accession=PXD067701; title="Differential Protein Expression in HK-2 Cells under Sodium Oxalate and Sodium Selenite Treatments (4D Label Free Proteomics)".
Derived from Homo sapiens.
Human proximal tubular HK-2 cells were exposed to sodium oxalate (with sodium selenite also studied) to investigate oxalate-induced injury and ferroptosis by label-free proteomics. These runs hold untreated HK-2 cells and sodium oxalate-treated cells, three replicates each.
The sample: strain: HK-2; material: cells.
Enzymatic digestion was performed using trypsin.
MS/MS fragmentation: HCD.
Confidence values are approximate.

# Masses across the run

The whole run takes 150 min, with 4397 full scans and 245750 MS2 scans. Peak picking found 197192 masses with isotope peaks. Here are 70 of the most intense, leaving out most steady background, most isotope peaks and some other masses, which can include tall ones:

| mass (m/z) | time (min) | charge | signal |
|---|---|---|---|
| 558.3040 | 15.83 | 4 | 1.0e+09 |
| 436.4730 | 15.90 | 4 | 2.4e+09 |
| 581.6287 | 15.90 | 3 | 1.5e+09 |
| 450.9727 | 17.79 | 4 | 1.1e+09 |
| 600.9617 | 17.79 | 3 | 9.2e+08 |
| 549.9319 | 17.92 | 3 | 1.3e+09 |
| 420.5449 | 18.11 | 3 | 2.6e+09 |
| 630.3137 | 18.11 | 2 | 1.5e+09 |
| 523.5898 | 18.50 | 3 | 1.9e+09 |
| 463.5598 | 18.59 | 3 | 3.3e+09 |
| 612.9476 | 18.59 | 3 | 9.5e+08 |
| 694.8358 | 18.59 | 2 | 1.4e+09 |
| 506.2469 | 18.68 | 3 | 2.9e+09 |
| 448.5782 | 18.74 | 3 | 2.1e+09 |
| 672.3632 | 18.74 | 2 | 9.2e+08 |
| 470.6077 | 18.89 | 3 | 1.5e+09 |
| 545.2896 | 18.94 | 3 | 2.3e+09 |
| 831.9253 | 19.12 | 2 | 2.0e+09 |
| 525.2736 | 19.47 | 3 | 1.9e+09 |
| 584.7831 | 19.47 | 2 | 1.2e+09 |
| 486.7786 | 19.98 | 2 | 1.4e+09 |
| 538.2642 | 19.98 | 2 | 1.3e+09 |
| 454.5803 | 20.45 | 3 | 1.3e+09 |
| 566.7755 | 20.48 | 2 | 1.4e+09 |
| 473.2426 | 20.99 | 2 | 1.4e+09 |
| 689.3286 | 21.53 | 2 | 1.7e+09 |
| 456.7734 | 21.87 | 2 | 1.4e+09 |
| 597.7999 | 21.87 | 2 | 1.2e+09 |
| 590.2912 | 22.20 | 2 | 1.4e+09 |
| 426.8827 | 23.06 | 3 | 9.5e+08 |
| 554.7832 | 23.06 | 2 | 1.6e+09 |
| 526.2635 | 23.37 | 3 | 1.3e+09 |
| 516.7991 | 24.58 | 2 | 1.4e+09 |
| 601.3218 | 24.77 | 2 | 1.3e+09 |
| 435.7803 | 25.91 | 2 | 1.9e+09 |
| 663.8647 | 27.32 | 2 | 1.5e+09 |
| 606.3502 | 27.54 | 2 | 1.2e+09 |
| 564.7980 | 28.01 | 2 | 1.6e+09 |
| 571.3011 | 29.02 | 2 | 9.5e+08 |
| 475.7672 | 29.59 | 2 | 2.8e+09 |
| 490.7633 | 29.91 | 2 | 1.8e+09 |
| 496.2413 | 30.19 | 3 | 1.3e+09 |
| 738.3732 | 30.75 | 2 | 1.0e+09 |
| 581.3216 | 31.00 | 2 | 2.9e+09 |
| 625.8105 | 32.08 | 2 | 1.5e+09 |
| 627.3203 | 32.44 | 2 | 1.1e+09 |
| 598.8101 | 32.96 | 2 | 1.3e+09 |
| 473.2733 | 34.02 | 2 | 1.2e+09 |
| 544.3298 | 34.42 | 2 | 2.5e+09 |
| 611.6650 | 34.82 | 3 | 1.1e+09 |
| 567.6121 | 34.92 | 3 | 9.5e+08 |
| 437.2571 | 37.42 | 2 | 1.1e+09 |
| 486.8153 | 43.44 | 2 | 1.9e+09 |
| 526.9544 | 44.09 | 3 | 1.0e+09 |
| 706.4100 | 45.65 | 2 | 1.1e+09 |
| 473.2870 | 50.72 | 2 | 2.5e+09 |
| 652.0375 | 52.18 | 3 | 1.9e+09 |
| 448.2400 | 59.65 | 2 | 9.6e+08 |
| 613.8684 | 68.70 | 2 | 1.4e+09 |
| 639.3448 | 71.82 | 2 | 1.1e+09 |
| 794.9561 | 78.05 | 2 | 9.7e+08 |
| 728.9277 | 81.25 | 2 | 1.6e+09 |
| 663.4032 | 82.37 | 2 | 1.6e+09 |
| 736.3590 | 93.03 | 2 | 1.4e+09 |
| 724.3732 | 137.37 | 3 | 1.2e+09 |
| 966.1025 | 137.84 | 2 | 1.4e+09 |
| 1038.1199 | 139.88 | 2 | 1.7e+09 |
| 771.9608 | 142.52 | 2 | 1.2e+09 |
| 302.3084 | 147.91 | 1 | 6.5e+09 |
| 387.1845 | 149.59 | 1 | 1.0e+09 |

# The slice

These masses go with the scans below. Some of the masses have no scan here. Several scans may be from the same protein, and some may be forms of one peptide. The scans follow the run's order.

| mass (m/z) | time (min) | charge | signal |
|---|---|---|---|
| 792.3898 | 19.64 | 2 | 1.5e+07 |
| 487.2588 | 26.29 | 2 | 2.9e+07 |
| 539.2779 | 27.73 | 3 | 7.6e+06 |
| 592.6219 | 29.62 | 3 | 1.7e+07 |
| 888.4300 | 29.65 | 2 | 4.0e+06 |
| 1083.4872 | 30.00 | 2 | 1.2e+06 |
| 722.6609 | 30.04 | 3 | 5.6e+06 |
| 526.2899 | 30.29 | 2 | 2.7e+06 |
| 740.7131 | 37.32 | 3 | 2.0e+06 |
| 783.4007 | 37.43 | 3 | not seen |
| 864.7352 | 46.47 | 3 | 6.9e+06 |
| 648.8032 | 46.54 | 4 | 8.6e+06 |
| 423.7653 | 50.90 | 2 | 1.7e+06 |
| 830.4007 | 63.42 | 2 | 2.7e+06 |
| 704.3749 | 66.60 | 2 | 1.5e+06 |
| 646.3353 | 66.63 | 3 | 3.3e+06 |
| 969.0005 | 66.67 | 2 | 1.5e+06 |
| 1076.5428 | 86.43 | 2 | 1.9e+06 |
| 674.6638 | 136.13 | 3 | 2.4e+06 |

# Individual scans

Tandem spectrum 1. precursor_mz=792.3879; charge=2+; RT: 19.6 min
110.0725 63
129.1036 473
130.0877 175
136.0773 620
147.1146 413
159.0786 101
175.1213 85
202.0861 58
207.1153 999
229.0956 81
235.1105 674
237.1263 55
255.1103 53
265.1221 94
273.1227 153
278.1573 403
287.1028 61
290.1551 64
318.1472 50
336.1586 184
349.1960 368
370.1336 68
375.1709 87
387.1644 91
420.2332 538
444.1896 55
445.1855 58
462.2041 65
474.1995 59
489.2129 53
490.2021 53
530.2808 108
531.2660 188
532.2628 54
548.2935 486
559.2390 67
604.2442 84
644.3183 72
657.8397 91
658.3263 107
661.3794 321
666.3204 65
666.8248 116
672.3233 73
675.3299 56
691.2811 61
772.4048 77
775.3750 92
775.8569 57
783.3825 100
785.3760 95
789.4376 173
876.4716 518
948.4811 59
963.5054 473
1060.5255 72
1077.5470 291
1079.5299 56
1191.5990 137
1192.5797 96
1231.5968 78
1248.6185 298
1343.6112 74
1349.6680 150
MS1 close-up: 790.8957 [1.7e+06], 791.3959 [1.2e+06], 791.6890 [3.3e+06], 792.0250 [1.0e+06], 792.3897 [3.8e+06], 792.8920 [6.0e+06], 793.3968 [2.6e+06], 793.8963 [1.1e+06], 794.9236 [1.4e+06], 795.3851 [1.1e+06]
Fragment annotation: 129.1036 is y1-H2O | 130.0877 is y1-NH3 | 136.0773 is imm. Y | 147.1146 is y1 | 159.0786 is internal TG | 202.0861 is internal NS | 207.1153 is a2 | 229.0956 is internal NN | 235.1105 is b2 | 237.1263 is internal YT-CO | 255.1103 is internal TGN-H2O | 265.1221 is internal YT | 273.1227 is internal TGN | 278.1573 is y2 | 318.1472 is b3-H2O | 336.1586 is b3 | 349.1960 is y3 | 375.1709 is b4-H2O | 387.1644 is internal TGNN | 420.2332 is y4 | 489.2129 is b5-H2O | 490.2021 is b5-NH3 | 531.2660 is y5-NH3 | 548.2935 is y5 | 604.2442 is b6-NH3 | 661.3794 is y6 | 666.8248 is y13-NH3++ | 675.3299 is y13++ | 691.2811 is b7-NH3 | 772.4048 is y7-NH3 | 783.3825 is precursor-H2O++ | 789.4376 is y7 | 876.4716 is y8 | 963.5054 is y9 | 1060.5255 is y10-NH3 | 1077.5470 is y10 | 1191.5990 is y11 | 1231.5968 is y12-NH3 | 1248.6185 is y12 | 1349.6680 is y13
Best candidate: AYTGNNSSQIQAAMK
Confidence: firm
Not ruled out: n/a
Source protein: Mitochondrial import receptor subunit TOM70 (TOMM70, O94826)

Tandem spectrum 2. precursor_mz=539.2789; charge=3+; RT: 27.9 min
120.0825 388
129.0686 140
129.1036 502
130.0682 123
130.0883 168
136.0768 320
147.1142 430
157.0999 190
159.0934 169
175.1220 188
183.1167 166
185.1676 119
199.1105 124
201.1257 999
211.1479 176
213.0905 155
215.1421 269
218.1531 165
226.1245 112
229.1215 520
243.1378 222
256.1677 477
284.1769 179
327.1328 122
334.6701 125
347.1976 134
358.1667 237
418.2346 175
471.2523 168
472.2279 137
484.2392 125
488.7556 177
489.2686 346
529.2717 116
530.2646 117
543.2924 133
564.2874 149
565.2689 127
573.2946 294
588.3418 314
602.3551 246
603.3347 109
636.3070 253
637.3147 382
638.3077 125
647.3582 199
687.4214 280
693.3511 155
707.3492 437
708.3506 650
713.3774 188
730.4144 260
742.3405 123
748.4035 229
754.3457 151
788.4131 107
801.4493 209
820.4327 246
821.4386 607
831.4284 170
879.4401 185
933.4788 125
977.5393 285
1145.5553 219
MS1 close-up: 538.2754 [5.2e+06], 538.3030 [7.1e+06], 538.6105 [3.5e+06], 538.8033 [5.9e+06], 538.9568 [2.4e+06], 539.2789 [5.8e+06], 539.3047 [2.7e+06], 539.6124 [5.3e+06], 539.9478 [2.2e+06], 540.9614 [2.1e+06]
Fragment annotation: 129.1036 is y1-H2O | 130.0883 is y1-NH3 | 136.0768 is imm. Y | 147.1142 is y1 | 201.1257 is a2 | 229.1215 is b2 | 284.1769 is y2 | 327.1328 is internal PDN | 358.1667 is internal DLE | 471.2523 is b4 | 529.2717 is y4-NH3 | 564.2874 is y10-H2O++ | 573.2946 is y10++ | 647.3582 is y5 | 748.4035 is y6 | 801.4493 is y7-H2O | 933.4788 is y8 | 1145.5553 is y10
Best candidate: IDLEPDNATTYVHK
Confidence: firm
Not ruled out: n/a
Source protein: Mitochondrial import receptor subunit TOM70 (TOMM70, O94826)

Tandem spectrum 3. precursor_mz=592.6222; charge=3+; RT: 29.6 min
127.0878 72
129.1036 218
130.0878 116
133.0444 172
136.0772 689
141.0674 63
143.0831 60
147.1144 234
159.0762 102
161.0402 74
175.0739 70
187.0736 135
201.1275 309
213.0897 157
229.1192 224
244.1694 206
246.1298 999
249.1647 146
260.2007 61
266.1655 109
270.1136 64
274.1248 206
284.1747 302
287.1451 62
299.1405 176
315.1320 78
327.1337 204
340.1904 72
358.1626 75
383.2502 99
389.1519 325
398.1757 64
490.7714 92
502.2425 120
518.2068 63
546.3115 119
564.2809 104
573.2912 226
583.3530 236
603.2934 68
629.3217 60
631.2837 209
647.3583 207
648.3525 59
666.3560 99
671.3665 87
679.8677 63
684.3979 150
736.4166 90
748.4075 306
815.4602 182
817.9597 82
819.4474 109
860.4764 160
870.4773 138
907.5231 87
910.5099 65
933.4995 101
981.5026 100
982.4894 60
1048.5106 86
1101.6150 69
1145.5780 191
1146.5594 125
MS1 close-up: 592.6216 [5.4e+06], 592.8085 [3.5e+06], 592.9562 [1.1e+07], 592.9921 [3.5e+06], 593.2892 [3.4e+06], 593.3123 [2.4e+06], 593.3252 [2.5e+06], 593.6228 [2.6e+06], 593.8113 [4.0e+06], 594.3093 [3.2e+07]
Relative to scan 2, this peptide measures about 160.03 Da heavier. Recurring here: scan 2's y1, y2, y5, y6, y8, y10 and y10++. Moved by the same mass: scan 2's b2 to 389.1519 (b3 here), b4 to 631.2837 (b5 here).
Fragment annotation: 129.1036 is y1-H2O | 130.0878 is y1-NH3 | 133.0444 is a1 | 136.0772 is imm. Y | 147.1144 is y1 | 201.1275 is internal ID-CO | 213.0897 is internal PD | 229.1192 is internal ID | 246.1298 is a2 | 266.1655 is y2-H2O | 274.1248 is b2 | 284.1747 is y2 | 327.1337 is internal PDN | 340.1904 is internal LEP | 358.1626 is internal DLE | 383.2502 is y3 | 389.1519 is b3 | 502.2425 is b4 | 546.3115 is y4 | 564.2809 is y10-H2O++ | 573.2912 is y10++ | 631.2837 is b5 | 647.3583 is y5 | 748.4075 is y6 | 819.4474 is y7 | 933.4995 is y8 | 1048.5106 is y9 | 1145.5780 is y10
Best candidate: C[+57.0215]IDLEPDNATTYVHK
Confidence: firm
Not ruled out: n/a
Source protein: Mitochondrial import receptor subunit TOM70 (TOMM70, O94826)

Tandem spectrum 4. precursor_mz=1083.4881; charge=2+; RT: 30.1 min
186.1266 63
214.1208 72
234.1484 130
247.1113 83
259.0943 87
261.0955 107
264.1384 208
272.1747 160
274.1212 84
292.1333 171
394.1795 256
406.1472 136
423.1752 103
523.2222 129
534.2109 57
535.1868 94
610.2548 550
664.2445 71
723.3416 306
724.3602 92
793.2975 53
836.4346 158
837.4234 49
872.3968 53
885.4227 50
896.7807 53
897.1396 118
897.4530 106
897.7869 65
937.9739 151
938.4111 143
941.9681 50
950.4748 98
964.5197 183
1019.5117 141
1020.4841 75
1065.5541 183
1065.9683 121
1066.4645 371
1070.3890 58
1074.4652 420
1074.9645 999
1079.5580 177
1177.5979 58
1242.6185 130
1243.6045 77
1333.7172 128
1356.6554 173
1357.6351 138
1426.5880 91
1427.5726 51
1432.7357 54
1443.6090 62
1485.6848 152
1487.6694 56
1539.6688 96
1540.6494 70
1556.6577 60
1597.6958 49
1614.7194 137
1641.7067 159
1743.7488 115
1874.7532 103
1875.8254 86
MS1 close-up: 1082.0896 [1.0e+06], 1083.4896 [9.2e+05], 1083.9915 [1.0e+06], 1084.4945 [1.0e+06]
Fragment annotation: 234.1484 is y2 | 259.0943 is internal EE | 264.1384 is a2 | 274.1212 is b2-H2O | 292.1333 is b2 | 394.1795 is y3 | 406.1472 is b3-NH3 | 423.1752 is b3 | 523.2222 is y4 | 534.2109 is b4-H2O | 535.1868 is b4-NH3 | 610.2548 is y5 | 664.2445 is b5-NH3 | 723.3416 is y6 | 836.4346 is y7 | 872.3968 is y14++ | 964.5197 is y8 | 1070.3890 is b8-NH3 | 1074.4652 is precursor-H2O++ | 1074.9645 is precursor-NH3++ | 1079.5580 is y9 | 1242.6185 is y10 | 1356.6554 is y11 | 1426.5880 is b11-NH3 | 1443.6090 is b11 | 1485.6848 is y12 | 1539.6688 is b12-NH3 | 1597.6958 is y13-NH3 | 1614.7194 is y13 | 1743.7488 is y14
Best candidate: QYMEEENYDKIISEC[+57.0215]SK
Confidence: firm
Not ruled out: n/a
Source protein: Mitochondrial import receptor subunit TOM70 (TOMM70, O94826)

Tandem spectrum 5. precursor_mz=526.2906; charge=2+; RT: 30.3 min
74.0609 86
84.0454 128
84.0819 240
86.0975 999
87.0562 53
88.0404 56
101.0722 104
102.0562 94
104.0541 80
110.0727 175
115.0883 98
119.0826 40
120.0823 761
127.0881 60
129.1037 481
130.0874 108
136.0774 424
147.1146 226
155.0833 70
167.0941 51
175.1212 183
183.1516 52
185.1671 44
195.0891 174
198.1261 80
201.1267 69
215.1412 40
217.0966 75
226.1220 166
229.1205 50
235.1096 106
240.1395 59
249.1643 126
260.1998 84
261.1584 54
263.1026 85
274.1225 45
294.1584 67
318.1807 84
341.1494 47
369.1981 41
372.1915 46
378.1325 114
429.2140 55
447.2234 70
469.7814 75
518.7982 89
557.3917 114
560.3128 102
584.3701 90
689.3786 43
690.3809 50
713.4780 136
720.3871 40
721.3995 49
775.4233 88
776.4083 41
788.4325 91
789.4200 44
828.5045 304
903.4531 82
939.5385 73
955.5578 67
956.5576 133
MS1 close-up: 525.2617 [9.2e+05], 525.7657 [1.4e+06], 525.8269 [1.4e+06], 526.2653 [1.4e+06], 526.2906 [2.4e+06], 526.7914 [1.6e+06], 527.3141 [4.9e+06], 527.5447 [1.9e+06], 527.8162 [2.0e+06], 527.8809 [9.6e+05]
Fragment annotation: 84.0454 is imm. Q-NH3 | 84.0819 is imm. K-NH3 | 86.0975 is imm. L/I | 87.0562 is imm. N | 101.0722 is imm. Q | 129.1037 is y1-H2O | 130.0874 is y1-NH3 | 136.0774 is imm. Y | 147.1146 is y1 | 249.1643 is a2 | 261.1584 is y2 | 372.1915 is y3-NH3 | 775.4233 is y6
Best candidate: IYSWIQNK
Confidence: speculative
Not ruled out: VETKM[+15.9949]KGNK at M+1 (speculative)
Source protein: Nucleoporin NDC1 (NDC1, Q9BTX1), if the peptide is right

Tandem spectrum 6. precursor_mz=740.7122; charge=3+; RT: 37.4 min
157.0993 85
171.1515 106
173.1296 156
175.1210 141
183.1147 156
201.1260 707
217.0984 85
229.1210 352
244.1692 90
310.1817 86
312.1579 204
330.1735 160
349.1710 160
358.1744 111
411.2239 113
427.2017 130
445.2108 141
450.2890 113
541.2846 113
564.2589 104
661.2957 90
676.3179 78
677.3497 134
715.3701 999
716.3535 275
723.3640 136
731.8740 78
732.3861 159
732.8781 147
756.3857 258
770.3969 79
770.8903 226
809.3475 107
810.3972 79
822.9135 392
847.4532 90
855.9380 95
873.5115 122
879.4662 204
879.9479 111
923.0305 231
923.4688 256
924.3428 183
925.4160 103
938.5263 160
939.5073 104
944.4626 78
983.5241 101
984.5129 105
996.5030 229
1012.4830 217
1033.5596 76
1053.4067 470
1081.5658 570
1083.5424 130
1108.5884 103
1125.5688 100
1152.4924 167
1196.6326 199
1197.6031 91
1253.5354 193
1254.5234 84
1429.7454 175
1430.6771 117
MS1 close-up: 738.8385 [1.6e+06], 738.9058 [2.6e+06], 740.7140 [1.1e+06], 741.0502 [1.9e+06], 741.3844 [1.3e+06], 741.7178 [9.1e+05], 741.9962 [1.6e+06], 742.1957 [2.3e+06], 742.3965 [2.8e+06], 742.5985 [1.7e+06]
Fragment annotation: 175.1210 is y1 | 201.1260 is a2 | 229.1210 is b2 | 445.2108 is b4-H2O | 541.2846 is y9++ | 715.3701 is y13++ | 770.3969 is y14-H2O++ | 770.8903 is y14-NH3++ | 822.9135 is y15++ | 847.4532 is y7 | 984.5129 is y8 | 996.5030 is y18++ | 1081.5658 is y9
Best candidate: EVFSLSQPGGHPHNWTAISR
Confidence: good
Not ruled out: n/a
Source protein: Nucleoporin NDC1 (NDC1, Q9BTX1)

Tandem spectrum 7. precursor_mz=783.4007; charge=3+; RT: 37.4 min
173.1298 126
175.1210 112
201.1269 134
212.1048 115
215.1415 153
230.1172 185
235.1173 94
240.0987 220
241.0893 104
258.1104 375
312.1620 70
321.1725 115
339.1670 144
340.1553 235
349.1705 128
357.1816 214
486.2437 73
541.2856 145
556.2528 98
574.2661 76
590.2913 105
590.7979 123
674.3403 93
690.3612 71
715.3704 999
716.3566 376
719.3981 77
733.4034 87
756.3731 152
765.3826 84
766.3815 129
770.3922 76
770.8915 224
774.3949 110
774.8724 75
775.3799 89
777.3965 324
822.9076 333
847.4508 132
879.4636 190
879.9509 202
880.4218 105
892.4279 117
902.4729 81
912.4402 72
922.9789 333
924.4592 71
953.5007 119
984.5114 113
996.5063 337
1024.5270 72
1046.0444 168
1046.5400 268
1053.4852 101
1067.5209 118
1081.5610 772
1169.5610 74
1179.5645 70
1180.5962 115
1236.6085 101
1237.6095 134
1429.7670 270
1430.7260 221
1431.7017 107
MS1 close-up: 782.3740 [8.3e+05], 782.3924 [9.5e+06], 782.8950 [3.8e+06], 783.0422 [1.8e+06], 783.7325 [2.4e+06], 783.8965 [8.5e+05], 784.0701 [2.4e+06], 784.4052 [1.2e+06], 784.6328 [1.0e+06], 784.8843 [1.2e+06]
Compared with scan 6, the neutral mass is about 128.07 Da heavier. Shared peaks include scan 6's y1, y7, y8, y9, y9++, y13++, y15++ and y18++. Shifted by that mass: that scan's b2 to 357.1816 (b3 here).
Fragment annotation: 173.1298 is internal SL-CO | 175.1210 is y1 | 201.1269 is internal SL | 212.1048 is internal PGG | 230.1172 is a2 | 240.0987 is b2-H2O | 258.1104 is b2 | 339.1670 is b3-H2O | 340.1553 is b3-NH3 | 357.1816 is b3 | 486.2437 is b4-H2O | 541.2856 is y9++ | 574.2661 is b5-NH3 | 674.3403 is b13-NH3++ | 715.3704 is y13++ | 733.4034 is y6 | 770.3922 is y14-H2O++ | 770.8915 is y14-NH3++ | 777.3965 is precursor-H2O+++ | 822.9076 is y15++ | 847.4508 is y7 | 879.4636 is y16++ | 892.4279 is b16-H2O++ | 922.9789 is y17++ | 984.5114 is y8 | 996.5063 is y18++ | 1046.0444 is y19++ | 1046.5400 is y19++ M+1 | 1081.5610 is y9
Best candidate: QEVFSLSQPGGHPHNWTAISR
Confidence: firm
Not ruled out: n/a
Source protein: Nucleoporin NDC1 (NDC1, Q9BTX1)

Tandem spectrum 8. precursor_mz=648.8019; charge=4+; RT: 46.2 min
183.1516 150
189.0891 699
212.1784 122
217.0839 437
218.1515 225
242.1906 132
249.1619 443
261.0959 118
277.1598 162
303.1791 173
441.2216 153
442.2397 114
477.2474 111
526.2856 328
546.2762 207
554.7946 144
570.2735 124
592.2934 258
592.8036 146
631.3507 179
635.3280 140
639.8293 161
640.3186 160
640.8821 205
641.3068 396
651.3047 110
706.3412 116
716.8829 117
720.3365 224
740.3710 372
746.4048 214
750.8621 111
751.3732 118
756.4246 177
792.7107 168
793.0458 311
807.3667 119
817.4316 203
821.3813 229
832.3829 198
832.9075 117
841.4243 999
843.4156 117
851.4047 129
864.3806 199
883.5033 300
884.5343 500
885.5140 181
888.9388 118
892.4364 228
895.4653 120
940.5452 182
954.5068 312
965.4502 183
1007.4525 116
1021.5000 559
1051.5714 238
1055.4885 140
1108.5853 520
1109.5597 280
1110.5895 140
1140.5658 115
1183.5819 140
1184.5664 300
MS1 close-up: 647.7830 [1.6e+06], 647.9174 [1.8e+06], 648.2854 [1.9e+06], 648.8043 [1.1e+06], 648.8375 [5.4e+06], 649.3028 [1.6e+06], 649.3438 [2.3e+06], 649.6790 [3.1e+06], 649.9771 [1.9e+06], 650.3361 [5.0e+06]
Fragment annotation: 189.0891 is a2 | 217.0839 is b2 | 218.1515 is y2 | 442.2397 is y8++ | 746.4048 is y7 | 750.8621 is y14++ | 792.7107 is y21+++ | 793.0458 is y21+++ M+1 | 832.3829 is y15++ | 888.9388 is y16++ | 954.5068 is y9 | 1140.5658 is y11
Best candidate: SEMEMAHLYSLC[+57.0215]DAAHAQTEVAK
Confidence: good
Not ruled out: n/a
Source protein: Mitochondrial import receptor subunit TOM70 (TOMM70, O94826)

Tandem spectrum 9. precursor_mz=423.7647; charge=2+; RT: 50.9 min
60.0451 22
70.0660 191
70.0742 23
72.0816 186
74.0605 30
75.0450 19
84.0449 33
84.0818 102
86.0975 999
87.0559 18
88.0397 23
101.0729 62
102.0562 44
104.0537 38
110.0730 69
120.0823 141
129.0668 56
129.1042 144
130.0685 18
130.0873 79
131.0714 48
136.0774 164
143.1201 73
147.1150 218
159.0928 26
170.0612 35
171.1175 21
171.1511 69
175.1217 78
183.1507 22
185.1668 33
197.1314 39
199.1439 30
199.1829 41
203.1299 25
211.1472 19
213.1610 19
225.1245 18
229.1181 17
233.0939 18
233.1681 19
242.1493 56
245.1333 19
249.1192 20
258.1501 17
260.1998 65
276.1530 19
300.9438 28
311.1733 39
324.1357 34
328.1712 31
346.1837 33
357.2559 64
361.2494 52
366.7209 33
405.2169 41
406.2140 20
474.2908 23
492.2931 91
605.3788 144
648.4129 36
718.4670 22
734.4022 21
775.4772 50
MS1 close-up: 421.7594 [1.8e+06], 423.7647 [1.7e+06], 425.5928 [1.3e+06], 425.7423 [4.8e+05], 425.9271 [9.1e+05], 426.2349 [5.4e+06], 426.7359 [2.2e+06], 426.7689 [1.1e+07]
Fragment annotation: 74.0605 is imm. T | 84.0818 is imm. K-NH3 | 86.0975 is imm. L/I | 101.0729 is a2 | 104.0537 is imm. M | 129.0668 is b2 | 129.1042 is y1-H2O | 130.0873 is y1-NH3 | 147.1150 is y1 | 242.1493 is b3 | 245.1333 is internal LM | 260.1998 is y2 | 328.1712 is internal LMT-H2O | 346.1837 is internal LMT | 361.2494 is y3 | 492.2931 is y4 | 605.3788 is y5 | 718.4670 is y6 | 775.4772 is y7
Best candidate: AGLLMTLK
Confidence: firm
Not ruled out: n/a
Source protein: Argininosuccinate lyase (ASL, P04424)

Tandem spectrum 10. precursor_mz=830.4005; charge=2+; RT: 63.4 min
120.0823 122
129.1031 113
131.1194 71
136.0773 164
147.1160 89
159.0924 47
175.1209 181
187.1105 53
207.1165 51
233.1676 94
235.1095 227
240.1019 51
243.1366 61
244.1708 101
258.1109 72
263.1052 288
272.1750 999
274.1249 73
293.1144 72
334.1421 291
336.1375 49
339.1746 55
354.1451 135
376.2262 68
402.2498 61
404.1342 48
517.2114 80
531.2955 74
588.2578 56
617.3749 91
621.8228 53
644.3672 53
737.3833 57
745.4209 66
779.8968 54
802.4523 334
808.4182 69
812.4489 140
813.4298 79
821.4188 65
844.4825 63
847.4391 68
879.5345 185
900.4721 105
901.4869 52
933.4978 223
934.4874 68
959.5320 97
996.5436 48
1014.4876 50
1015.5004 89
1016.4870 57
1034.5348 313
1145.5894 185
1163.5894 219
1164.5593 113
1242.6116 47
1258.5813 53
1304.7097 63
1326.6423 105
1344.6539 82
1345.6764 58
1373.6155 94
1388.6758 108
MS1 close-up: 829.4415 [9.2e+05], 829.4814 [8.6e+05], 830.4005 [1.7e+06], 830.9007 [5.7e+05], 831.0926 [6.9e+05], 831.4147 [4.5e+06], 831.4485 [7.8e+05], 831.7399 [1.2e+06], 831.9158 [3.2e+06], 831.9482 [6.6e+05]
Fragment annotation: 120.0823 is imm. F | 136.0773 is imm. Y | 175.1209 is y1 | 235.1095 is a2 | 263.1052 is b2 | 334.1421 is b3 | 402.2498 is y3 | 531.2955 is y4 | 644.3672 is y5 | 745.4209 is y6 | 802.4523 is y7 | 933.4978 is y8 | 1034.5348 is y9 | 1145.5894 is y10-H2O | 1163.5894 is y10 | 1326.6423 is y11
Best candidate: DFAYETMGTIEVQR
Confidence: firm
Not ruled out: n/a
Source protein: Mitochondrial import receptor subunit TOM70 (TOMM70, O94826)

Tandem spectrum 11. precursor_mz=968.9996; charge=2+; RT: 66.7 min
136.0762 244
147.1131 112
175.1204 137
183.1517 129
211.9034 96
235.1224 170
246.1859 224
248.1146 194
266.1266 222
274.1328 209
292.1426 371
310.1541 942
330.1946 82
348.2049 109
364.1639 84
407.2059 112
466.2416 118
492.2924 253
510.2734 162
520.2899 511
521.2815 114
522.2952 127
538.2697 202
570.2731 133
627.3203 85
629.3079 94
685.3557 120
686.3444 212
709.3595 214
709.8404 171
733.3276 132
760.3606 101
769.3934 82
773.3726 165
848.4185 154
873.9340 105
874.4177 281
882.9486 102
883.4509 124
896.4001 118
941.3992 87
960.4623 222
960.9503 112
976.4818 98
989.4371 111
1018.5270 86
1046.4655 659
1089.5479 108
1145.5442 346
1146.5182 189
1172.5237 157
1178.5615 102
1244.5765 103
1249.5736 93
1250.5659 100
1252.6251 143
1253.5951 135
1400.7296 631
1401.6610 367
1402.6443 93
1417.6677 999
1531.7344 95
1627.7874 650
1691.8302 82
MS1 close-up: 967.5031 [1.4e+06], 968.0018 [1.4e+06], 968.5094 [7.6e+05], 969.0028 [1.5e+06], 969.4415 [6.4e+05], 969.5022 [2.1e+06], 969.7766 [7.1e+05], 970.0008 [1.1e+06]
Fragment annotation: 136.0762 is imm. Y | 147.1131 is y1 | 246.1859 is y2 | 292.1426 is b3-H2O | 310.1541 is b3 | 348.2049 is internal HPI | 407.2059 is b4 | 492.2924 is a5 | 520.2899 is b5 | 522.2952 is y4 | 570.2731 is internal PAAC[+57.0215]GI | 685.3557 is y5 | 848.4185 is y6 | 873.9340 is y15-H2O++ | 874.4177 is y15-NH3++ | 882.9486 is y15++ | 883.4509 is y15++ M+1 | 960.4623 is precursor-NH3++ | 976.4818 is b10 | 1018.5270 is y8 | 1089.5479 is b11 | 1178.5615 is y9 | 1249.5736 is y10 | 1252.6251 is b12 | 1417.6677 is y12 | 1627.7874 is y14
Best candidate: ATHPIPAAC[+57.0215]GIYYFEVK
Confidence: firm
Not ruled out: n/a
Source protein: Ran-binding protein 9 (RANBP9, Q96S59) (or a close relative)

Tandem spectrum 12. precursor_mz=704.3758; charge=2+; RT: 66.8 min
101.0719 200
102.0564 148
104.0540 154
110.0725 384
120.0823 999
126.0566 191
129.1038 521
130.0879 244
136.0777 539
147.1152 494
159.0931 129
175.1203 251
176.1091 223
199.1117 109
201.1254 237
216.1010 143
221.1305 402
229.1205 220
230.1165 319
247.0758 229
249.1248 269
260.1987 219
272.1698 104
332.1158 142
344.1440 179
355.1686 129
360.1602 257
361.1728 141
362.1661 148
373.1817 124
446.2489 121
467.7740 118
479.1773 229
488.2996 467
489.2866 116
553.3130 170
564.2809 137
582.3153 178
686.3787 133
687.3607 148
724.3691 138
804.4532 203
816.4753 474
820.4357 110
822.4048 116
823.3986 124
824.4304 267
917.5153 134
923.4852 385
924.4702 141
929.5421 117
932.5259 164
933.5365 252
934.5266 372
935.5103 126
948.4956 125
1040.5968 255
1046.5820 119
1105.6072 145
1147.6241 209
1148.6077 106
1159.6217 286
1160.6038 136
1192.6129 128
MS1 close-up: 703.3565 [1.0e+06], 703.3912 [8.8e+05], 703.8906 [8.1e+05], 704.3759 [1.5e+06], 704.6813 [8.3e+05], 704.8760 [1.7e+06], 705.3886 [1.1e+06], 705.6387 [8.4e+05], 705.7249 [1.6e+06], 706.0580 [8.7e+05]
Fragment annotation: 101.0719 is imm. Q | 104.0540 is imm. M | 120.0823 is imm. F | 129.1038 is y1-H2O | 130.0879 is y1-NH3 | 147.1152 is y1 | 221.1305 is a2 | 249.1248 is b2 | 260.1987 is y2 | 479.1773 is b4 | 488.2996 is y4 | 816.4753 is y7 | 929.5421 is y8 | 1159.6217 is y10
Best candidate: FTDDIISQPMLK
Confidence: firm
Not ruled out: n/a
Source protein: Mitochondrial import receptor subunit TOM70 (TOMM70, O94826)

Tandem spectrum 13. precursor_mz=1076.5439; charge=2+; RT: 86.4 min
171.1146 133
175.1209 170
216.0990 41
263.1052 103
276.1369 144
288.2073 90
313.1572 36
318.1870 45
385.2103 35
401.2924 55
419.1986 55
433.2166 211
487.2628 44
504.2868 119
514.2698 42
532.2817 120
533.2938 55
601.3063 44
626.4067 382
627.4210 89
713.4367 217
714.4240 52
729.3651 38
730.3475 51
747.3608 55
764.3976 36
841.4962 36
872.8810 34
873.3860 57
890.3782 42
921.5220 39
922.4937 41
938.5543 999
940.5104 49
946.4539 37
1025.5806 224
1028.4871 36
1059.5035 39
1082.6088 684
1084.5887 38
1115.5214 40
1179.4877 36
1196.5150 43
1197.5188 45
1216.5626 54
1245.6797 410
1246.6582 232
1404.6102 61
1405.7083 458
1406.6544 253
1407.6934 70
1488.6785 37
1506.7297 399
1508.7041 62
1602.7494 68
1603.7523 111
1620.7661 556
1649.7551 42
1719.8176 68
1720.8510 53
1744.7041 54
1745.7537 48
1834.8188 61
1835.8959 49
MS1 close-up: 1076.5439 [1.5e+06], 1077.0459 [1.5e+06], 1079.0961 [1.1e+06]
Fragment annotation: 171.1146 is b2 | 175.1209 is y1 | 216.0990 is internal NT | 263.1052 is internal FD | 288.2073 is y2 | 318.1870 is b3 | 401.2924 is y3 | 433.2166 is b4 | 504.2868 is y9-H2O++ | 514.2698 is b5-H2O | 532.2817 is b5 | 533.2938 is y10-NH3++ | 626.4067 is y5 | 713.4367 is y6 | 729.3651 is b7-H2O | 730.3475 is b7-NH3 | 841.4962 is y7 | 890.3782 is b8-NH3 | 921.5220 is y8-NH3 | 938.5543 is y8 | 1025.5806 is y9 | 1082.6088 is y10 | 1196.5150 is b11-H2O | 1197.5188 is b11-NH3 | 1245.6797 is y11 | 1405.7083 is y12 | 1506.7297 is y13 | 1603.7523 is y14-NH3
Best candidate: GIFDVNTC[+57.0215]YGSPQSPQLIR
Confidence: firm
Not ruled out: n/a
Source protein: Nucleoporin NDC1 (NDC1, Q9BTX1)

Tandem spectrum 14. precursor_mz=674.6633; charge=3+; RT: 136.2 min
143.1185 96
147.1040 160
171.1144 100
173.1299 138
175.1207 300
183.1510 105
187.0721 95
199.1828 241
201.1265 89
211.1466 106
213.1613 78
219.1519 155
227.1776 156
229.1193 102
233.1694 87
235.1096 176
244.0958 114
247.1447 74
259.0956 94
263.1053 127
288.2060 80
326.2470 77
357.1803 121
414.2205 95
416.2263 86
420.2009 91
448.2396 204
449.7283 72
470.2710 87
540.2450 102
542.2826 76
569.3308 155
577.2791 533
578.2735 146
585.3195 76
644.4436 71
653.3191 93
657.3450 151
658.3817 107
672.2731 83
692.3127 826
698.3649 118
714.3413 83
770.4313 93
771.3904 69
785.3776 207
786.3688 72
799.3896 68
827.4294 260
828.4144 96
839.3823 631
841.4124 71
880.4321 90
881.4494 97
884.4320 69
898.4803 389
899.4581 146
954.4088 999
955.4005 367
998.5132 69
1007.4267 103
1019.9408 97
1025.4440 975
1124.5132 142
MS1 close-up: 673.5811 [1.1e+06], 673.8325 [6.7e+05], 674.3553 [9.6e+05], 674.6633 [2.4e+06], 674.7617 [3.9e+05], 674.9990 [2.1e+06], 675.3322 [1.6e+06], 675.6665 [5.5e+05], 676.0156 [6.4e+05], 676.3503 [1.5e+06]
Fragment annotation: 143.1185 is internal AV-CO | 171.1144 is internal AV | 175.1207 is y1 | 187.0721 is internal AD | 199.1828 is a2 | 201.1265 is internal LD-CO | 227.1776 is b2 | 229.1193 is internal LD | 235.1096 is internal DF-CO | 244.0958 is internal DQ | 259.0956 is internal EE | 263.1053 is internal DF | 288.2060 is y2 | 357.1803 is internal LDQ | 420.2009 is y6++ | 448.2396 is y3 | 470.2710 is b4 | 569.3308 is b5 | 577.2791 is y4 | 692.3127 is y5 | 827.4294 is b7 | 839.3823 is y6 | 954.4088 is y7 | 1007.4267 is y8-H2O | 1025.4440 is y8 | 1124.5132 is y9
Best candidate: LLDQVEEAVADFDEC[+57.0215]IR
Confidence: firm
Not ruled out: n/a
Source protein: Mitochondrial import receptor subunit TOM70 (TOMM70, O94826)

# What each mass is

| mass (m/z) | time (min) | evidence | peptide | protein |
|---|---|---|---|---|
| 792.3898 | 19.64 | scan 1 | AYTGNNSSQIQAAMK | TOMM70 |
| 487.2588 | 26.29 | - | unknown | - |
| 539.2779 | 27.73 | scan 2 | IDLEPDNATTYVHK | TOMM70 |
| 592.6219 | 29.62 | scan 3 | C[+57.0215]IDLEPDNATTYVHK | TOMM70 |
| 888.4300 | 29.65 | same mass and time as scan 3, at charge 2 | C[+57.0215]IDLEPDNATTYVHK | TOMM70 |
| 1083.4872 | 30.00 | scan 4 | QYMEEENYDKIISEC[+57.0215]SK | TOMM70 |
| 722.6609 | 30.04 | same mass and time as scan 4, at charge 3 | QYMEEENYDKIISEC[+57.0215]SK | TOMM70 |
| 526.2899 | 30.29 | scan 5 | IYSWIQNK (only a guess) | NDC1, if the peptide is right |
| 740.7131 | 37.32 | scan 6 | EVFSLSQPGGHPHNWTAISR | NDC1 |
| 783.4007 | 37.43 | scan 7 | QEVFSLSQPGGHPHNWTAISR | NDC1 |
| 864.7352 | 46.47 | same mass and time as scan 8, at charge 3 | SEMEMAHLYSLC[+57.0215]DAAHAQTEVAK | TOMM70 |
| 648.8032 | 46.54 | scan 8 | SEMEMAHLYSLC[+57.0215]DAAHAQTEVAK | TOMM70 |
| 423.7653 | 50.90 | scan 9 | AGLLMTLK | ASL |
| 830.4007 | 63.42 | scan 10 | DFAYETMGTIEVQR | TOMM70 |
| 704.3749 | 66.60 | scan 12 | FTDDIISQPMLK | TOMM70 |
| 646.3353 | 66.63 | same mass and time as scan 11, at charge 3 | ATHPIPAAC[+57.0215]GIYYFEVK | RANBP9 (or a close relative) |
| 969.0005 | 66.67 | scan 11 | ATHPIPAAC[+57.0215]GIYYFEVK | RANBP9 (or a close relative) |
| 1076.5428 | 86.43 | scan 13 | GIFDVNTC[+57.0215]YGSPQSPQLIR | NDC1 |
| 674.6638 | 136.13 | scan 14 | LLDQVEEAVADFDEC[+57.0215]IR | TOMM70 |

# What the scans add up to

- Scans 1, 2, 3, 4, 8, 10, 12 and 14: 8 peptides of Mitochondrial import receptor subunit TOM70 (TOMM70, O94826). These scans cover residues 264-275, 303-319, 413-429, 449-463, 502-516, 545-558 and 577-599 of its 608 residues.
- Scans 6, 7 and 13: 3 peptides of Nucleoporin NDC1 (NDC1, Q9BTX1). These scans cover residues 347-367 and 461-479 of its 674 residues. Scan 5 may belong here too.